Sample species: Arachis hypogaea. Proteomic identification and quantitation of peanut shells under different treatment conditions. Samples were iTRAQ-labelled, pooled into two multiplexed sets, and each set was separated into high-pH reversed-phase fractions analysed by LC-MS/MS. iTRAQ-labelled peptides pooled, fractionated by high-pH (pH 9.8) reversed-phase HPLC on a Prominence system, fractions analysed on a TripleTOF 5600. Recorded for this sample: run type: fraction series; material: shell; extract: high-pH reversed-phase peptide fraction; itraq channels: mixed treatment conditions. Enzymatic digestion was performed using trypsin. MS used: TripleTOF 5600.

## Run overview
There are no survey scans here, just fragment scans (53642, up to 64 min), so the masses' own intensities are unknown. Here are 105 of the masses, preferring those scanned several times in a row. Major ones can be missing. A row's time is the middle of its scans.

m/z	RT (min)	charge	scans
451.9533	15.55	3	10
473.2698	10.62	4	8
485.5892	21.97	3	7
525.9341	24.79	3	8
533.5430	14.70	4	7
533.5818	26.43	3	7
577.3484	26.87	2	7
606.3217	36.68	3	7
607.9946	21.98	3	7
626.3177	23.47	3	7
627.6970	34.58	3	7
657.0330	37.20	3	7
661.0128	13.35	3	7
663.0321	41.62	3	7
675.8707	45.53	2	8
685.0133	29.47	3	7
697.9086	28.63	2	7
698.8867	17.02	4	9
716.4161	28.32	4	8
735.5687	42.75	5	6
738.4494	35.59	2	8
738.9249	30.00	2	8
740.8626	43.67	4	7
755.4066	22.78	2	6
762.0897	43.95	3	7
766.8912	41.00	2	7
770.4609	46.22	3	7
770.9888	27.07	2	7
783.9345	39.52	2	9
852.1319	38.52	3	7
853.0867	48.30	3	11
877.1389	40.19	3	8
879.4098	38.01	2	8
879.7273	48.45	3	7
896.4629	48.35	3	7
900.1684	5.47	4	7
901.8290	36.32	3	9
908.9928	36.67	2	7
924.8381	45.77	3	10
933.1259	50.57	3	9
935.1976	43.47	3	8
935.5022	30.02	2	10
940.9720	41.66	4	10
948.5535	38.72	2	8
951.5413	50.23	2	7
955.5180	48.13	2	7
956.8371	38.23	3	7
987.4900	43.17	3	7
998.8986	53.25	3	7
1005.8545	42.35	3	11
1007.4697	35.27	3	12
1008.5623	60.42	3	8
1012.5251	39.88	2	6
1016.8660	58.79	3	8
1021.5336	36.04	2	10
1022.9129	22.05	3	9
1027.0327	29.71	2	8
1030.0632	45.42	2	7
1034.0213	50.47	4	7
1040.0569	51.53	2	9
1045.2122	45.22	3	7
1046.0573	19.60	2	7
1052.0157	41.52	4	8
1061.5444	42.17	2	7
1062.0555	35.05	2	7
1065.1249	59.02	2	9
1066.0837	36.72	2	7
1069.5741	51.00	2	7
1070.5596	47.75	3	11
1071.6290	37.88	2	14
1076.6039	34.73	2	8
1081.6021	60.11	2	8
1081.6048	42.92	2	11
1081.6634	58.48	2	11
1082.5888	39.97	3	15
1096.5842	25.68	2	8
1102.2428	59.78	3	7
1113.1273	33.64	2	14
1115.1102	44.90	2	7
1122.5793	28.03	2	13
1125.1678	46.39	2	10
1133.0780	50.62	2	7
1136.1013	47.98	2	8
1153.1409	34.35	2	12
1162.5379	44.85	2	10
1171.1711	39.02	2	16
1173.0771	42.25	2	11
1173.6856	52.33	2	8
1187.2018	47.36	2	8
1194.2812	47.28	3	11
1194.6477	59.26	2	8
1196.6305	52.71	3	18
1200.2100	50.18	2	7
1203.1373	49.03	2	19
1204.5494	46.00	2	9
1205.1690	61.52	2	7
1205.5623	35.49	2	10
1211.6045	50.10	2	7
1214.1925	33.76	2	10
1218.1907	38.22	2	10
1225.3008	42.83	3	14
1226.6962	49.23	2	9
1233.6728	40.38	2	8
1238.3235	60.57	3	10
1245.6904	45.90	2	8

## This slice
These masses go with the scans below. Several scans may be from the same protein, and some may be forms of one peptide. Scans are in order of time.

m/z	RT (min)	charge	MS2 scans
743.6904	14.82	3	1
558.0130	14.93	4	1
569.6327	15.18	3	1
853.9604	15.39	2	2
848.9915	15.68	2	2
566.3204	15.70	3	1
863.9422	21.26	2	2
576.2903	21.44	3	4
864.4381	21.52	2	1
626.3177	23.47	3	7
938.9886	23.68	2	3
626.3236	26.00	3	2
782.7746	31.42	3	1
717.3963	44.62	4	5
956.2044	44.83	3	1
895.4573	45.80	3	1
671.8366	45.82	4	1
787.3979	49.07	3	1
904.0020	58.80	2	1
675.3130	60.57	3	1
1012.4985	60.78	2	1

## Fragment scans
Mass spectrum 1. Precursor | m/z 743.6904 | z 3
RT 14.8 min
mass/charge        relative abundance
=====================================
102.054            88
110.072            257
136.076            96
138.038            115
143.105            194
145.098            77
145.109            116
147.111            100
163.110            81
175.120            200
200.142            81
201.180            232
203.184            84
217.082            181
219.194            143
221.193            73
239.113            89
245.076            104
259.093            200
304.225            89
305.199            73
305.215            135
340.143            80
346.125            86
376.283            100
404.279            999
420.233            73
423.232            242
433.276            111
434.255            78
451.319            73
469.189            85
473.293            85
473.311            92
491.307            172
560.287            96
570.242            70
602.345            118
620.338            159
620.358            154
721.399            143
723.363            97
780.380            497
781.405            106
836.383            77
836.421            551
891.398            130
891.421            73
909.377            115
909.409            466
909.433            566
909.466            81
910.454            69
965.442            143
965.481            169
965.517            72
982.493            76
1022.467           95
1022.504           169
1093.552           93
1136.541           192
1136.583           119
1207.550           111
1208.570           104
Match: (itraq8)-VSETDEQNIEGYHTFR
Certainty: high
Fragment annotation: 175.12 (y(1)); 423.23 (y(3)); 560.29 (y(4)); 723.36 (y(5)); 780.38 (y(6)); 909.43 (y(7)); 1022.50 (y(8)); 1136.54 (y(9)); 404.28 (b(1)); 491.31 (b(2)); 620.36 (b(3)); 721.40 (b(4)); 836.42 (b(5)); 965.48 (b(6)); 1093.55 (b(7)); 891.42 (y(7)-18); 473.31 (b(2)-18); 602.35 (b(3)-18); 376.28 (a(1)); 217.08 (internal SE); 239.11 (internal HT); 245.08 (internal DE); 346.13 (internal ETD); 102.05 (imm. E); 110.07 (imm. H); 136.08 (imm. Y); 305.22 (cleaved tag)

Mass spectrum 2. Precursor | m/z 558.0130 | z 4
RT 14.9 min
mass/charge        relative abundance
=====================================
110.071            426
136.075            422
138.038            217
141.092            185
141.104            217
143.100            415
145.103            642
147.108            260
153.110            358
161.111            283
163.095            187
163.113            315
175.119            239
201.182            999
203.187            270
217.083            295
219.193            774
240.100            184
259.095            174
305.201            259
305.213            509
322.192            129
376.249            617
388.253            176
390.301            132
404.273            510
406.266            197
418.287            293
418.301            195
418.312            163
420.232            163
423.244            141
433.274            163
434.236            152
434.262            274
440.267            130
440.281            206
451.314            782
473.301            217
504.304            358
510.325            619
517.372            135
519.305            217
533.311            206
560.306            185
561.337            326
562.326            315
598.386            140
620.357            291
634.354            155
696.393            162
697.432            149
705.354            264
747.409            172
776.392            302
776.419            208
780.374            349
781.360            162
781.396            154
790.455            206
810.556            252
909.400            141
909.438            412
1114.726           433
The same neutral mass as scan 1, at another charge and at about the same time. Shared peaks include scan 1's b(1), b(3), y(1), y(6) and y(7).
Match: (itraq8)-VSETDEQNIEGYHTFR
Certainty: fairly high
Fragment annotation: 175.12 (y(1)); 322.19 (y(2)); 780.37 (y(6)); 909.44 (y(7)); 404.27 (b(1)); 620.36 (b(3)); 705.35 (y(5)-18); 473.30 (b(2)-18); 110.07 (imm. H); 136.08 (imm. Y); 305.21 (cleaved tag)

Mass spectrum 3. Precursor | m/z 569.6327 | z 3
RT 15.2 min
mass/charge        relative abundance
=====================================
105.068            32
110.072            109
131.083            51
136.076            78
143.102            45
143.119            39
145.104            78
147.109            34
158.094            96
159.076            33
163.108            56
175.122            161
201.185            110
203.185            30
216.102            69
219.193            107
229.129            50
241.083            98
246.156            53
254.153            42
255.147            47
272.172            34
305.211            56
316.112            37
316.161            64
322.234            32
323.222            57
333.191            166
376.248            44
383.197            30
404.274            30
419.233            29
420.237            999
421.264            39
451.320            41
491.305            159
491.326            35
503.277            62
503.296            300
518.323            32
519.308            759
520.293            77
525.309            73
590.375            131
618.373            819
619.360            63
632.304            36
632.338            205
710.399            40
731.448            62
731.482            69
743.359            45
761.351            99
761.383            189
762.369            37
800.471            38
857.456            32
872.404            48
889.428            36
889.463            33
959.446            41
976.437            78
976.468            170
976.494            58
Match: (itraq8)-DVVISQEEGISAR
Certainty: high
Fragment annotation: 175.12 (y(1)); 246.16 (y(2)); 333.19 (y(3)); 503.30 (y(5)); 632.34 (y(6)); 761.38 (y(7)); 889.43 (y(8)); 976.47 (y(9)); 420.24 (b(1)); 519.31 (b(2)); 618.37 (b(3)); 731.45 (b(4)); 158.09 (y(1)-17); 229.13 (y(2)-17); 316.16 (y(3)-17); 743.36 (y(7)-18); 872.40 (y(8)-17); 959.45 (y(9)-17); 800.47 (b(5)-18); 491.31 (a(2)); 590.38 (a(3)); 131.08 (internal SA-28); 159.08 (internal SA); 316.11 (internal EEG); 305.21 (cleaved tag)

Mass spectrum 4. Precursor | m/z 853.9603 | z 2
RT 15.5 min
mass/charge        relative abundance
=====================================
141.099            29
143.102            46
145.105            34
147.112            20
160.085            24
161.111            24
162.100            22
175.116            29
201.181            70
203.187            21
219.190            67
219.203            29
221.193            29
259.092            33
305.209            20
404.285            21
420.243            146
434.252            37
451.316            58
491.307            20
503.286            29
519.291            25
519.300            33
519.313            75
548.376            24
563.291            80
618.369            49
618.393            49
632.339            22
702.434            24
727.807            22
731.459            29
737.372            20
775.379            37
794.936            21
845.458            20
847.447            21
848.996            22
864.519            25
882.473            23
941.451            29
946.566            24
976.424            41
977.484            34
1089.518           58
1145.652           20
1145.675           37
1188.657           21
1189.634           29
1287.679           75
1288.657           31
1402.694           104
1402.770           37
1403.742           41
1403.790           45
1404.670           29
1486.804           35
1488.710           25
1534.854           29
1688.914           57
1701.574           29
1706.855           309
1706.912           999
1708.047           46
Same neutral mass as scan 3, at another charge and at about the same time. Shared peaks include that scan's b(1), b(2), b(3), b(4), y(1), y(5) and y(6).
Match: (itraq8)-DVVISQEEGISAR
Certainty: fairly high
Fragment annotation: 175.12 (y(1)); 503.29 (y(5)); 632.34 (y(6)); 1287.68 (y(12)); 420.24 (b(1)); 519.31 (b(2)); 618.37 (b(3)); 731.46 (b(4)); 946.57 (b(6)); 491.31 (a(2)); 845.46 (prec-17^2); 1706.91 (prec); 305.21 (cleaved tag)

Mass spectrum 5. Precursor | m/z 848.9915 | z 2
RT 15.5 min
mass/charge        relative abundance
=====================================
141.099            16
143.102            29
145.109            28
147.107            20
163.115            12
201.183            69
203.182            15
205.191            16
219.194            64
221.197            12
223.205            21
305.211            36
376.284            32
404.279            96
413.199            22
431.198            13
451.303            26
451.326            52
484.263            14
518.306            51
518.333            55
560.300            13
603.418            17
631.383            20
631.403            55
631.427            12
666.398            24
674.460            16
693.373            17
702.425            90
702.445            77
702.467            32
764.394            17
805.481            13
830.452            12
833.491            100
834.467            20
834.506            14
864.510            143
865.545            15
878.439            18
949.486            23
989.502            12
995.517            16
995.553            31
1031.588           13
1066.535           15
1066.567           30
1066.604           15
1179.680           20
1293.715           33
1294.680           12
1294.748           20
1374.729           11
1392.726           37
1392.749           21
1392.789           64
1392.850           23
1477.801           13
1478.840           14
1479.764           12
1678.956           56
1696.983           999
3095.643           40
Match: (itraq8)-VNLAMPTSQK(itraq8)
Certainty: high
Fragment annotation: 451.33 (y(1)); 666.40 (y(3)); 864.51 (y(5)); 995.55 (y(6)); 1066.60 (y(7)); 1179.68 (y(8)); 1293.72 (y(9)); 404.28 (b(1)); 518.33 (b(2)); 631.40 (b(3)); 702.45 (b(4)); 833.49 (b(5)); 1031.59 (b(7)); 376.28 (a(1)); 603.42 (a(3)); 1696.98 (prec); 305.21 (cleaved tag)

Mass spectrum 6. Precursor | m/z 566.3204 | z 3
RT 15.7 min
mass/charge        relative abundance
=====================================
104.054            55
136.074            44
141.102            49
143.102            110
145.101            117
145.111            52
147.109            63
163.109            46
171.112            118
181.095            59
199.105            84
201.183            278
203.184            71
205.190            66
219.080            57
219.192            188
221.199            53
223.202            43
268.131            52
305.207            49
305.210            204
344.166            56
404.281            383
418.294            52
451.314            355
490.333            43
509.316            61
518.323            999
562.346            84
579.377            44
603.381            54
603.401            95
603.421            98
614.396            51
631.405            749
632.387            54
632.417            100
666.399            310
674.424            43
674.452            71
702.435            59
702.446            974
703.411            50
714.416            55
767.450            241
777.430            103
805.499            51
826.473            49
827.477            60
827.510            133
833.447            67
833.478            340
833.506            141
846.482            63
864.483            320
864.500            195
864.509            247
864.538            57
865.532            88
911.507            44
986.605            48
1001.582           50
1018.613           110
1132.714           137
The same neutral mass as scan 5, in a different charge state and at about the same time. The peaks in common include that scan's b(1), b(2), b(3), b(4), b(5), y(3) and y(5).
Match: (itraq8)-VNLAMPTSQK(itraq8)
Certainty: high
Fragment annotation: 451.31 (y(1)); 579.38 (y(2)); 666.40 (y(3)); 767.45 (y(4)); 864.51 (y(5)); 404.28 (b(1)); 518.32 (b(2)); 631.41 (b(3)); 702.45 (b(4)); 833.48 (b(5)); 562.35 (y(2)-17); 846.48 (y(5)-18); 490.33 (a(2)); 603.42 (a(3)); 674.45 (a(4)); 104.05 (imm. M); 305.21 (cleaved tag)

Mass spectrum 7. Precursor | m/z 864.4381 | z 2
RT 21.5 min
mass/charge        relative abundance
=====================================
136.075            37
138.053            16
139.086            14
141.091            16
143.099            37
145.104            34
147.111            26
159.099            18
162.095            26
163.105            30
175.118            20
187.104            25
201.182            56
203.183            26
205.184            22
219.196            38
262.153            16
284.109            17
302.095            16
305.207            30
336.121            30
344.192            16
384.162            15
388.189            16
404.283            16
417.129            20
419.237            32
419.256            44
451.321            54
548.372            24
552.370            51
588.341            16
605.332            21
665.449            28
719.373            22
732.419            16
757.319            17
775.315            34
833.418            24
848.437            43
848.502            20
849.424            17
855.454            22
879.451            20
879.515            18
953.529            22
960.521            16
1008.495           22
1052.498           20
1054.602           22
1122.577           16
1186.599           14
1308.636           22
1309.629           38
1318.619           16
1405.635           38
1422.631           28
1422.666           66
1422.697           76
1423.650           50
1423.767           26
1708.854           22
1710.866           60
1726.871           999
Match: (itraq8)-NWNEFGSQVVSR isolated at M+1
Certainty: fairly high
Fragment annotation: 175.12 (y(1)); 262.15 (y(2)); 588.34 (y(5)); 879.45 (y(8)); 1008.50 (y(9)); 1308.64 (y(11)); 419.26 (b(1)); 605.33 (b(2)); 719.37 (b(3)); 848.44 (b(4)); 1052.50 (b(6)); 344.19 (y(3)-17); 1726.87 (prec); 1309.63 (y(11) isotope)

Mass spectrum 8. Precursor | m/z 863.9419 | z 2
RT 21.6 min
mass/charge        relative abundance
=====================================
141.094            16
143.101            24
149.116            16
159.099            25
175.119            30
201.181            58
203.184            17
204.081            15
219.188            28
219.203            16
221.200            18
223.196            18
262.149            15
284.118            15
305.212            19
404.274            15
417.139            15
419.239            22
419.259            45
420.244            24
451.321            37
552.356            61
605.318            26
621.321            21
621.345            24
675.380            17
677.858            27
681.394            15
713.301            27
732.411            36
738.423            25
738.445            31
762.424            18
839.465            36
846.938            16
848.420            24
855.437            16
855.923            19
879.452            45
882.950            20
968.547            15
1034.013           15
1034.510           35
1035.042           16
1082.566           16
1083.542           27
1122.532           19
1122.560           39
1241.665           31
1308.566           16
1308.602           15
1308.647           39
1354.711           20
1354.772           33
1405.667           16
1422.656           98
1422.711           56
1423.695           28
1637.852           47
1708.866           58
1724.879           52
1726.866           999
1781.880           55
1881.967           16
Match: (itraq8)-NWNEFGSQVVSR
Certainty: fairly high
Fragment annotation: 175.12 (y(1)); 262.15 (y(2)); 675.38 (y(6)); 732.41 (y(7)); 879.45 (y(8)); 1122.56 (y(10)); 1308.65 (y(11)); 419.26 (b(1)); 848.42 (b(4)); 1034.51 (b(6)-18); 1122.53 (b(7)-17); 855.44 (prec-17^2); 305.21 (cleaved tag)

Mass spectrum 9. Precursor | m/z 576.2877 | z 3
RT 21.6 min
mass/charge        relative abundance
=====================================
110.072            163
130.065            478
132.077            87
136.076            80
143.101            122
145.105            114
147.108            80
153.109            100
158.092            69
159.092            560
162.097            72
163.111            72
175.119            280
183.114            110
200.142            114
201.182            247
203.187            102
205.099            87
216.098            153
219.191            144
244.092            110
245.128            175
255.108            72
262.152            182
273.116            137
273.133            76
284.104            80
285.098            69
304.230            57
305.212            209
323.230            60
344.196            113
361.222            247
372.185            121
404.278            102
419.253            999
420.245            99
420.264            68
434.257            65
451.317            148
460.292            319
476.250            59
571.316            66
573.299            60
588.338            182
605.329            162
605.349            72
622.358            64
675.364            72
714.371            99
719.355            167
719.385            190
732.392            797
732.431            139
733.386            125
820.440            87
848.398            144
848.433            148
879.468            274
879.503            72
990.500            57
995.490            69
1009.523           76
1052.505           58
The same neutral mass as scan 8, at another charge and at about the same time. Recurring here: that scan's b(1), b(4), y(1), y(2) and y(8).
Match: (itraq8)-NWNEFGSQVVSR
Certainty: high
Fragment annotation: 175.12 (y(1)); 262.15 (y(2)); 361.22 (y(3)); 460.29 (y(4)); 588.34 (y(5)); 732.39 (y(7)); 879.47 (y(8)); 419.25 (b(1)); 605.33 (b(2)); 719.39 (b(3)); 848.43 (b(4)); 995.49 (b(5)); 1052.51 (b(6)); 158.09 (y(1)-17); 245.13 (y(2)-17); 344.20 (y(3)-17); 571.32 (y(5)-17); 990.50 (y(9)-18); 216.10 (internal SQ); 244.09 (internal NE); 372.19 (internal GSQV); 159.09 (imm. W); 305.21 (cleaved tag)

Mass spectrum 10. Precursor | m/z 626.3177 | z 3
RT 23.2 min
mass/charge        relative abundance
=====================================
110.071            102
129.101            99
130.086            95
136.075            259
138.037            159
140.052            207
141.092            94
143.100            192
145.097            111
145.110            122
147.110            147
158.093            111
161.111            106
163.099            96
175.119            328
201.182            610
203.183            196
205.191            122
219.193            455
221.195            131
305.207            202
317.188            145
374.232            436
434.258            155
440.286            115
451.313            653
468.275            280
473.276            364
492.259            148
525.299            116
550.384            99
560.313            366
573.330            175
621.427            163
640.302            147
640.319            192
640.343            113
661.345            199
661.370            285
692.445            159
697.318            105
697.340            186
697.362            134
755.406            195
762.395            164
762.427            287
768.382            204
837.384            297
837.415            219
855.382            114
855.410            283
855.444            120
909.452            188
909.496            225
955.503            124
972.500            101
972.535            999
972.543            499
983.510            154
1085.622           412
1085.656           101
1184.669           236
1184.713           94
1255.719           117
Match: (itraq8)-YGN(deam)GASIFTTSGVAAR
Certainty: high
Fragment annotation: 175.12 (y(1)); 317.19 (y(3)); 473.28 (y(5)); 560.31 (y(6)); 661.37 (y(7)); 909.50 (y(9)); 468.28 (b(1)); 525.30 (b(2)); 640.32 (b(3)); 697.34 (b(4)); 768.38 (b(5)); 855.41 (b(6)); 158.09 (y(1)-17); 837.42 (b(6)-18); 440.29 (a(1)); 136.08 (imm. Y)

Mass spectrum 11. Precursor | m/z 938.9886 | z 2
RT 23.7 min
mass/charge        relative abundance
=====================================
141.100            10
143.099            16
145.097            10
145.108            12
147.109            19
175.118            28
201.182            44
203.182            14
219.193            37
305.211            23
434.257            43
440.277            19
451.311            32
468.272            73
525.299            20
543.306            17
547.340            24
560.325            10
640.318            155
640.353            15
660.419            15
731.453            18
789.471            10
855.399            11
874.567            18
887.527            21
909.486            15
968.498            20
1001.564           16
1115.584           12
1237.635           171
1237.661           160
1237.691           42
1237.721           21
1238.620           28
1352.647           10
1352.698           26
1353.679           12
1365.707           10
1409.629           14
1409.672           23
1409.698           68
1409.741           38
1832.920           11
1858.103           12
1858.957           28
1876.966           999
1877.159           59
The same neutral mass as scan 10, at another charge. The peaks in common include that scan's b(1), b(2), b(3), b(6), y(1), y(6) and y(9).
Match: (itraq8)-YGN(deam)GASIFTTSGVAAR
Certainty: high
Fragment annotation: 175.12 (y(1)); 560.33 (y(6)); 909.49 (y(9)); 1237.66 (y(13)); 1352.70 (y(14)); 1409.70 (y(15)); 468.27 (b(1)); 525.30 (b(2)); 640.32 (b(3)); 855.40 (b(6)); 968.50 (b(7)); 1115.58 (b(8)); 440.28 (a(1)); 1876.97 (prec); 305.21 (cleaved tag)

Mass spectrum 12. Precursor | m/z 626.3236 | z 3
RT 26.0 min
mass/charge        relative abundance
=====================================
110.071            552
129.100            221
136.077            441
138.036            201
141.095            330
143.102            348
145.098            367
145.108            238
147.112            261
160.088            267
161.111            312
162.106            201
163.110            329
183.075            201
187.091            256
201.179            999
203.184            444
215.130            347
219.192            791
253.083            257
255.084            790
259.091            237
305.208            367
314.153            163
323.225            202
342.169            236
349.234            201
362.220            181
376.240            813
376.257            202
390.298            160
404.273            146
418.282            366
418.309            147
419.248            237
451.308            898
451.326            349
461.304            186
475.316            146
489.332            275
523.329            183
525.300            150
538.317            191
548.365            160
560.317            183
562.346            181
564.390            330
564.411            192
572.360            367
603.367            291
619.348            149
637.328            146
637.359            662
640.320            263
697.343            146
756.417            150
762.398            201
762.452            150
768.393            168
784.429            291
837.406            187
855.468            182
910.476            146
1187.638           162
Match: (itraq8)-YGN(deam)GASIFTTSGVAAR
Certainty: low
Fragment annotation: 560.32 (y(6)); 762.40 (y(8)); 525.30 (b(2)); 640.32 (b(3)); 697.34 (b(4)); 768.39 (b(5)); 837.41 (b(6)-18); 136.08 (imm. Y)

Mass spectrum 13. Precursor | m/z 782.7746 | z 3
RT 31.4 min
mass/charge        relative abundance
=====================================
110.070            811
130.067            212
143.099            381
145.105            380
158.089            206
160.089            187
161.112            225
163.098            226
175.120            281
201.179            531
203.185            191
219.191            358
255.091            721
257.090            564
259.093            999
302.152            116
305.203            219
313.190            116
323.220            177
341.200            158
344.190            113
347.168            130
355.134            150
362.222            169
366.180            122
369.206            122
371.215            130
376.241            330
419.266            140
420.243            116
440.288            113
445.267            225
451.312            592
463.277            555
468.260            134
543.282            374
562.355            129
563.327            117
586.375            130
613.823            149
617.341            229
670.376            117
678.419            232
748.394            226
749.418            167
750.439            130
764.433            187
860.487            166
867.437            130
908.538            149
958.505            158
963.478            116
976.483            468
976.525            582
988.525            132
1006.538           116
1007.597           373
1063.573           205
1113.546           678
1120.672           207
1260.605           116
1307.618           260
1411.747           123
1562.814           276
Match: (itraq8)-ASPGMLDHIIVETGGIK(itraq8)
Certainty: high
Fragment annotation: 451.31 (y(1)); 908.54 (y(6)); 1007.60 (y(7)); 1120.67 (y(8)); 376.24 (b(1)); 463.28 (b(2)); 617.34 (b(4)); 748.39 (b(5)); 976.53 (b(7)); 1113.55 (b(8)); 613.82 (b(9)^2); 670.38 (b(10)^2); 445.27 (b(2)-18); 958.51 (b(7)-18); 302.15 (internal GML); 110.07 (imm. H)

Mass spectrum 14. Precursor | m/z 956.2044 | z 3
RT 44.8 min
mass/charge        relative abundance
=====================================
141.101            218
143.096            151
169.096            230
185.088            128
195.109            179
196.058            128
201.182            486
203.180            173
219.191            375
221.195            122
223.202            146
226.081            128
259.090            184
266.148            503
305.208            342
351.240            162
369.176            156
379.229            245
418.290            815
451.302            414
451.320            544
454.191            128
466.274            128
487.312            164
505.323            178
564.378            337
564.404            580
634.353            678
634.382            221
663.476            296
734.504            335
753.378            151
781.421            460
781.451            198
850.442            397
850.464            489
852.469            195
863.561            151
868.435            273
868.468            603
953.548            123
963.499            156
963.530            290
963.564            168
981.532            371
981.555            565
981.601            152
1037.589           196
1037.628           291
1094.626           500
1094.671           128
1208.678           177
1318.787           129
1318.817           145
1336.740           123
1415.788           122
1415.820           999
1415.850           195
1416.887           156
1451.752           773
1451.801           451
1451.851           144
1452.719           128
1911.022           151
Match: (itraq8)-LSEFSIINQDPPALSSEAVIK(itraq8)
Certainty: high
Fragment annotation: 451.32 (y(1)); 564.40 (y(2)); 663.48 (y(3)); 734.50 (y(4)); 863.56 (y(5)); 1037.63 (y(7)); 1318.79 (y(10)); 1415.85 (y(11)); 418.29 (b(1)); 505.32 (b(2)); 634.38 (b(3)); 781.45 (b(4)); 868.47 (b(5)); 981.56 (b(6)); 1094.63 (b(7)); 1208.68 (b(8)); 1336.74 (b(9)); 1451.75 (b(10)); 487.31 (b(2)-18); 850.46 (b(5)-18); 963.53 (b(6)-18); 141.10 (internal PA-28); 169.10 (internal PA); 266.15 (internal PPA)

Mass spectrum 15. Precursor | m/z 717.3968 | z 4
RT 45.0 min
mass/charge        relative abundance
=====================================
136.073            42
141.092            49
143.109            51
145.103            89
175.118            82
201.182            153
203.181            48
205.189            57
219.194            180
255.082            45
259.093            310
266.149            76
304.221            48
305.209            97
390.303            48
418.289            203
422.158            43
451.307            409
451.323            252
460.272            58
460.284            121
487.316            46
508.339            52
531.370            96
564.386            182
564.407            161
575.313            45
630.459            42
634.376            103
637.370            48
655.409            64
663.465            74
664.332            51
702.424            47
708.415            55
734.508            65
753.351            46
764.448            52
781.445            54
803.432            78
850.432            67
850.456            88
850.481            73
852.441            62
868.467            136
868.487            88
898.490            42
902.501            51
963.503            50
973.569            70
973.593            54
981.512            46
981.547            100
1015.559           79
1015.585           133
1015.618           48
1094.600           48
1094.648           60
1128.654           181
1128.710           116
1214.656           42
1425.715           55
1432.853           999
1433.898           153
Same neutral mass as scan 14, at another charge and at about the same time. Shared peaks include scan 14's b(4), b(5), b(6), b(7), y(1), y(2), y(3) and y(4).
Match: (itraq8)-LSEFSIINQDPPALSSEAVIK(itraq8)
Certainty: high
Fragment annotation: 451.32 (y(1)); 564.41 (y(2)); 663.47 (y(3)); 734.51 (y(4)); 708.42 (y(11)^2); 418.29 (b(1)); 634.38 (b(3)); 781.45 (b(4)); 868.47 (b(5)); 981.55 (b(6)); 1094.65 (b(7)); 487.32 (b(2)-18); 850.46 (b(5)-18); 390.30 (a(1)); 266.15 (internal PPA)
Probable second peptide in the scan: (itraq8)-LLVVEDLTAR (2+, m/z 716.93): 175.12 (y(1)); 575.31 (y(5)); 902.50 (y(8)); 973.59 (b(6)); 1015.59 (y(9))

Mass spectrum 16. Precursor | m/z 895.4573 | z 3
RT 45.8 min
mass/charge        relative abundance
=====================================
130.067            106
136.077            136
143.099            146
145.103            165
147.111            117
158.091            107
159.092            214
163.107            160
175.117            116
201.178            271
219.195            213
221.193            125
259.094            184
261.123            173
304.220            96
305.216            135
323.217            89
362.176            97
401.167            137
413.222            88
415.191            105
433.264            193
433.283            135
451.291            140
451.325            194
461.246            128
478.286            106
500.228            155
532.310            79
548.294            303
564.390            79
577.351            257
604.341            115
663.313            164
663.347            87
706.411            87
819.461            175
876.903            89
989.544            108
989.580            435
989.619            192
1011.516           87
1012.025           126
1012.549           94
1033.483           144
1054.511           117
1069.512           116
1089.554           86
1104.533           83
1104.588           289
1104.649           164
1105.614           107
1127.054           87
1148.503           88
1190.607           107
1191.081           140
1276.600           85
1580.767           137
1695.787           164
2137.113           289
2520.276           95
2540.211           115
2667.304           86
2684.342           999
Match: (itraq8)-QN(deam)DWTRPYVDDGLIEVVGFR
Certainty: high
Fragment annotation: 175.12 (y(1)); 478.29 (y(4)); 577.35 (y(5)); 819.46 (y(7)); 989.58 (y(9)); 1104.59 (y(10)); 1011.52 (y(17)^2); 2137.11 (y(18)); 433.26 (b(1)); 548.29 (b(2)); 663.31 (b(3)); 1580.77 (b(10)); 1695.79 (b(11)); 876.90 (b(12)^2); 1054.51 (b(15)^2); 158.09 (y(1)-17); 362.18 (y(3)-17); 461.25 (y(4)-17); 2684.34 (prec); 136.08 (imm. Y); 159.09 (imm. W); 1012.03 (y(17)^2 isotope)

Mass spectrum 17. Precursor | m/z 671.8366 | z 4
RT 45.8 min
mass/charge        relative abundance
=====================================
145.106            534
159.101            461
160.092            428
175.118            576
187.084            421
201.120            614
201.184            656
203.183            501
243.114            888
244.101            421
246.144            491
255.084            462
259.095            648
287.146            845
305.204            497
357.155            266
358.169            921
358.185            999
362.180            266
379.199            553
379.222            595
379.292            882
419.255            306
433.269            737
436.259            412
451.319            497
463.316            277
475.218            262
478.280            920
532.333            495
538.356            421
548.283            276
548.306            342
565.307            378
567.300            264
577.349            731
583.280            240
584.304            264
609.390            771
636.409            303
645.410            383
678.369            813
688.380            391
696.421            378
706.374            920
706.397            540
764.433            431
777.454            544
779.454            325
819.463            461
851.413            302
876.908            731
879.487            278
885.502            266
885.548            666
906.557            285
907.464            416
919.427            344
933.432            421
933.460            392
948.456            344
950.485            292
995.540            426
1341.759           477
The same neutral mass as scan 16, in a different charge state and at about the same time. The peaks in common include scan 16's b(1), b(2), b(12)^2, y(1), y(4), y(5) and y(7).
Match: (itraq8)-QN(deam)DWTRPYVDDGLIEVVGFR
Certainty: fairly high
Fragment annotation: 175.12 (y(1)); 478.28 (y(4)); 577.35 (y(5)); 706.40 (y(6)); 819.46 (y(7)); 433.27 (b(1)); 548.31 (b(2)); 876.91 (b(12)^2); 933.46 (b(13)^2); 362.18 (y(3)-17); 688.38 (y(6)-18); 933.43 (b(5)-17)

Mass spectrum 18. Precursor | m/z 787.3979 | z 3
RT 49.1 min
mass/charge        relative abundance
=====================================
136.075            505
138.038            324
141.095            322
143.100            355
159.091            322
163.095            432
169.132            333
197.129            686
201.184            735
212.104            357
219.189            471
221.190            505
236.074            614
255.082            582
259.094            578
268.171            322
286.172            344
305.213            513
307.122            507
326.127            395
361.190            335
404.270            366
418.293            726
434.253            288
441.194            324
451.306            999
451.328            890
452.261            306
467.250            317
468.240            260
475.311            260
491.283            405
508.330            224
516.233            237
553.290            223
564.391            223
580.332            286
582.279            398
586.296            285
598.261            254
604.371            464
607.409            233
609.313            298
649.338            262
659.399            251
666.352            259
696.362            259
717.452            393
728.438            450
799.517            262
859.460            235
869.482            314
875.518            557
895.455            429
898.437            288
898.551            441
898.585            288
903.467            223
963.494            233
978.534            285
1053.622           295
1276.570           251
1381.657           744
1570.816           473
Match: unknown

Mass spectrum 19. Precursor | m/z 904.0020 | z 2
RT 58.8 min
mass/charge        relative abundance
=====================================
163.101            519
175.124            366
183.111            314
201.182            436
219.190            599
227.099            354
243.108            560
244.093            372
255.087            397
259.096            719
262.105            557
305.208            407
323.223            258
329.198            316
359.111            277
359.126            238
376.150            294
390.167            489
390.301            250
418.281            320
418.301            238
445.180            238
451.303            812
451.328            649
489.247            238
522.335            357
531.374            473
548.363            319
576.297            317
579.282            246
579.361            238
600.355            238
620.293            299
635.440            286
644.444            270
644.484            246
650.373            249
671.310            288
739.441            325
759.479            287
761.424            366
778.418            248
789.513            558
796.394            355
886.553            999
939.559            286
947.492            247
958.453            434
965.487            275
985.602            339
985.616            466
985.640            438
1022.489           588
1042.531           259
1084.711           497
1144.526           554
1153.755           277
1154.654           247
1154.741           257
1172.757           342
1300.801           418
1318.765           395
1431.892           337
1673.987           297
Match: (itraq8)-LLLNQVVSFINQD
Certainty: high
Fragment annotation: 262.11 (y(2)); 376.15 (y(3)); 418.30 (b(1)); 531.37 (b(2)); 886.55 (b(5)); 985.64 (b(6)); 1084.71 (b(7)); 1431.89 (b(10)); 1673.99 (b(12)); 244.09 (y(2)-18); 359.13 (y(3)-17); 1300.80 (b(9)-18); 390.30 (a(1))

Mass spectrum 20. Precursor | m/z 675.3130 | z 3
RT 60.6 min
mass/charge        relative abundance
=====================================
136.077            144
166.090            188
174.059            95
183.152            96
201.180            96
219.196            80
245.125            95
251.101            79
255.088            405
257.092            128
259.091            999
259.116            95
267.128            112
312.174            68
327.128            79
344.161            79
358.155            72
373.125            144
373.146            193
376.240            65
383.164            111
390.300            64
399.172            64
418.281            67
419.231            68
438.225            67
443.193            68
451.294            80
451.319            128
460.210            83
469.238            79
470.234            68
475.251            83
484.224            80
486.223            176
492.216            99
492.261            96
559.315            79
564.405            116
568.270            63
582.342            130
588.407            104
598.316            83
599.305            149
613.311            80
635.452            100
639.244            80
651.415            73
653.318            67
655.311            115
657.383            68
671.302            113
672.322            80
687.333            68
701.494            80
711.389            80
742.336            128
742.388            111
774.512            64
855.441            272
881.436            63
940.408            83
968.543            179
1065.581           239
Match: (ac)-MDPNPTNFPILSYVMSR
Certainty: fairly high
Fragment annotation: 492.26 (y(4)); 855.44 (y(7)); 1065.58 (y(9)); 174.06 (b(1)); 245.13 (y(2)-17); 598.32 (y(10)-17^2); 136.08 (imm. Y)

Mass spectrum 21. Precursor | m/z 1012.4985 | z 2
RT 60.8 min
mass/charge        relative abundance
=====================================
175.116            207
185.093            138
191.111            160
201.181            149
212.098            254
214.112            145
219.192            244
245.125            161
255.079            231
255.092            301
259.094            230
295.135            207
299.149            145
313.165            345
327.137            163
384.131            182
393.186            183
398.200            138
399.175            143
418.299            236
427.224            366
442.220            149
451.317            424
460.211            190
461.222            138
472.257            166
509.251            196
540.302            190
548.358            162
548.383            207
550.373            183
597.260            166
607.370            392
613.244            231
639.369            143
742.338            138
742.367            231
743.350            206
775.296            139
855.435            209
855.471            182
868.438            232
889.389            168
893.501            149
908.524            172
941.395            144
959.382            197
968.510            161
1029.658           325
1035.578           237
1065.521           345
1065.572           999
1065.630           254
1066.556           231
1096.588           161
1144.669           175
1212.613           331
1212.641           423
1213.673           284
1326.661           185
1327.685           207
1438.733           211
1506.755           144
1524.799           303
Match: (ac)-MDPNPTNFPILSYVMSR
Certainty: high
Fragment annotation: 175.12 (y(1)); 393.19 (y(3)); 742.37 (y(6)); 855.44 (y(7)); 968.51 (y(8)); 1065.57 (y(9)); 1212.64 (y(10)); 1326.66 (y(11)); 1524.80 (y(13)); 868.44 (y(15)^2); 959.38 (b(8)); 245.13 (y(2)-17); 1506.76 (y(13)-18); 941.40 (b(8)-18)

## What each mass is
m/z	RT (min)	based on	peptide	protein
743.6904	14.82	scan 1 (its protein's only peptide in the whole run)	(itraq8)-VSETDEQNIEGYHTFR	Diacylglycerol kinase (A0A445BX33) (rests on one peptide)
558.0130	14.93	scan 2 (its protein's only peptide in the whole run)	(itraq8)-VSETDEQNIEGYHTFR	Diacylglycerol kinase (A0A445BX33) (rests on one peptide)
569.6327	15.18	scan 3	(itraq8)-DVVISQEEGISAR	Alpha/beta hydrolase fold-3 domain-containing protein (A0A445B6W4)
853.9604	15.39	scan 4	(itraq8)-DVVISQEEGISAR	Alpha/beta hydrolase fold-3 domain-containing protein (A0A445B6W4)
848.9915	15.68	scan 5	(itraq8)-VNLAMPTSQK(itraq8)	methylmalonate-semialdehyde dehydrogenase (CoA acylating) (A0A444ZX37)
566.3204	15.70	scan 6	(itraq8)-VNLAMPTSQK(itraq8)	methylmalonate-semialdehyde dehydrogenase (CoA acylating) (A0A444ZX37)
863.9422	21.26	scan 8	(itraq8)-NWNEFGSQVVSR	Glycosyltransferase (A0A444ZAI1)
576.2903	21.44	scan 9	(itraq8)-NWNEFGSQVVSR	Glycosyltransferase (A0A444ZAI1)
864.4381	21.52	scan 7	(itraq8)-NWNEFGSQVVSR isolated at M+1	Glycosyltransferase (A0A444ZAI1)
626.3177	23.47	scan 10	(itraq8)-YGN(deam)GASIFTTSGVAAR	methylmalonate-semialdehyde dehydrogenase (CoA acylating) (A0A444ZX37)
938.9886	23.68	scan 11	(itraq8)-YGN(deam)GASIFTTSGVAAR	methylmalonate-semialdehyde dehydrogenase (CoA acylating) (A0A444ZX37)
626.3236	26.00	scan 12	(itraq8)-YGN(deam)GASIFTTSGVAAR (only a guess)	methylmalonate-semialdehyde dehydrogenase (CoA acylating) (A0A444ZX37), if the peptide is right
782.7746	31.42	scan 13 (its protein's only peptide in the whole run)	(itraq8)-ASPGMLDHIIVETGGIK(itraq8)	Ribosome-recycling factor, chloroplastic (A0A445A5Z5) (rests on one peptide)
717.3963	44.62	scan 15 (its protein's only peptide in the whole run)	(itraq8)-LSEFSIINQDPPALSSEAVIK(itraq8)	Ureidoglycolate hydrolase (A0A444XQR9) (rests on one peptide)
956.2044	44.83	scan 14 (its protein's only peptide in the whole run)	(itraq8)-LSEFSIINQDPPALSSEAVIK(itraq8)	Ureidoglycolate hydrolase (A0A444XQR9) (rests on one peptide)
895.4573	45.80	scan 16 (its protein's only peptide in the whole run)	(itraq8)-QN(deam)DWTRPYVDDGLIEVVGFR	Diacylglycerol kinase (A0A445BX33) (rests on one peptide)
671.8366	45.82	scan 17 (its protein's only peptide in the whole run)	(itraq8)-QN(deam)DWTRPYVDDGLIEVVGFR	Diacylglycerol kinase (A0A445BX33) (rests on one peptide)
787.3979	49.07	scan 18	unassigned	-
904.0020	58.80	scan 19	(itraq8)-LLLNQVVSFINQD	Alpha/beta hydrolase fold-3 domain-containing protein (A0A445B6W4)
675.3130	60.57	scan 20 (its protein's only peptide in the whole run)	(ac)-MDPNPTNFPILSYVMSR	Plant intracellular Ras-group-related LRR protein (A0A445AAT3) (rests on one peptide)
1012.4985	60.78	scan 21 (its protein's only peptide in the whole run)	(ac)-MDPNPTNFPILSYVMSR	Plant intracellular Ras-group-related LRR protein (A0A445AAT3) (rests on one peptide)

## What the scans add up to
- Scans 1, 2, 16 and 17: 2 peptides of Diacylglycerol kinase (Ahy_A08g039720, A0A445BX33). These scans cover residues 214-229 and 343-362 of its 490 residues.
- Scans 3, 4 and 19: 2 peptides of Alpha/beta hydrolase fold-3 domain-containing protein (Ahy_A10g049302, A0A445B6W4). These scans cover residues 119-131 and 380-392 of its 392 residues.
- Scans 5, 6, 10 and 11: 2 peptides of methylmalonate-semialdehyde dehydrogenase (CoA acylating) (Ahy_B03g063331, A0A444ZX37). These scans cover residues 446-461 and 529-538 of its 539 residues. Scan 12 may belong here too.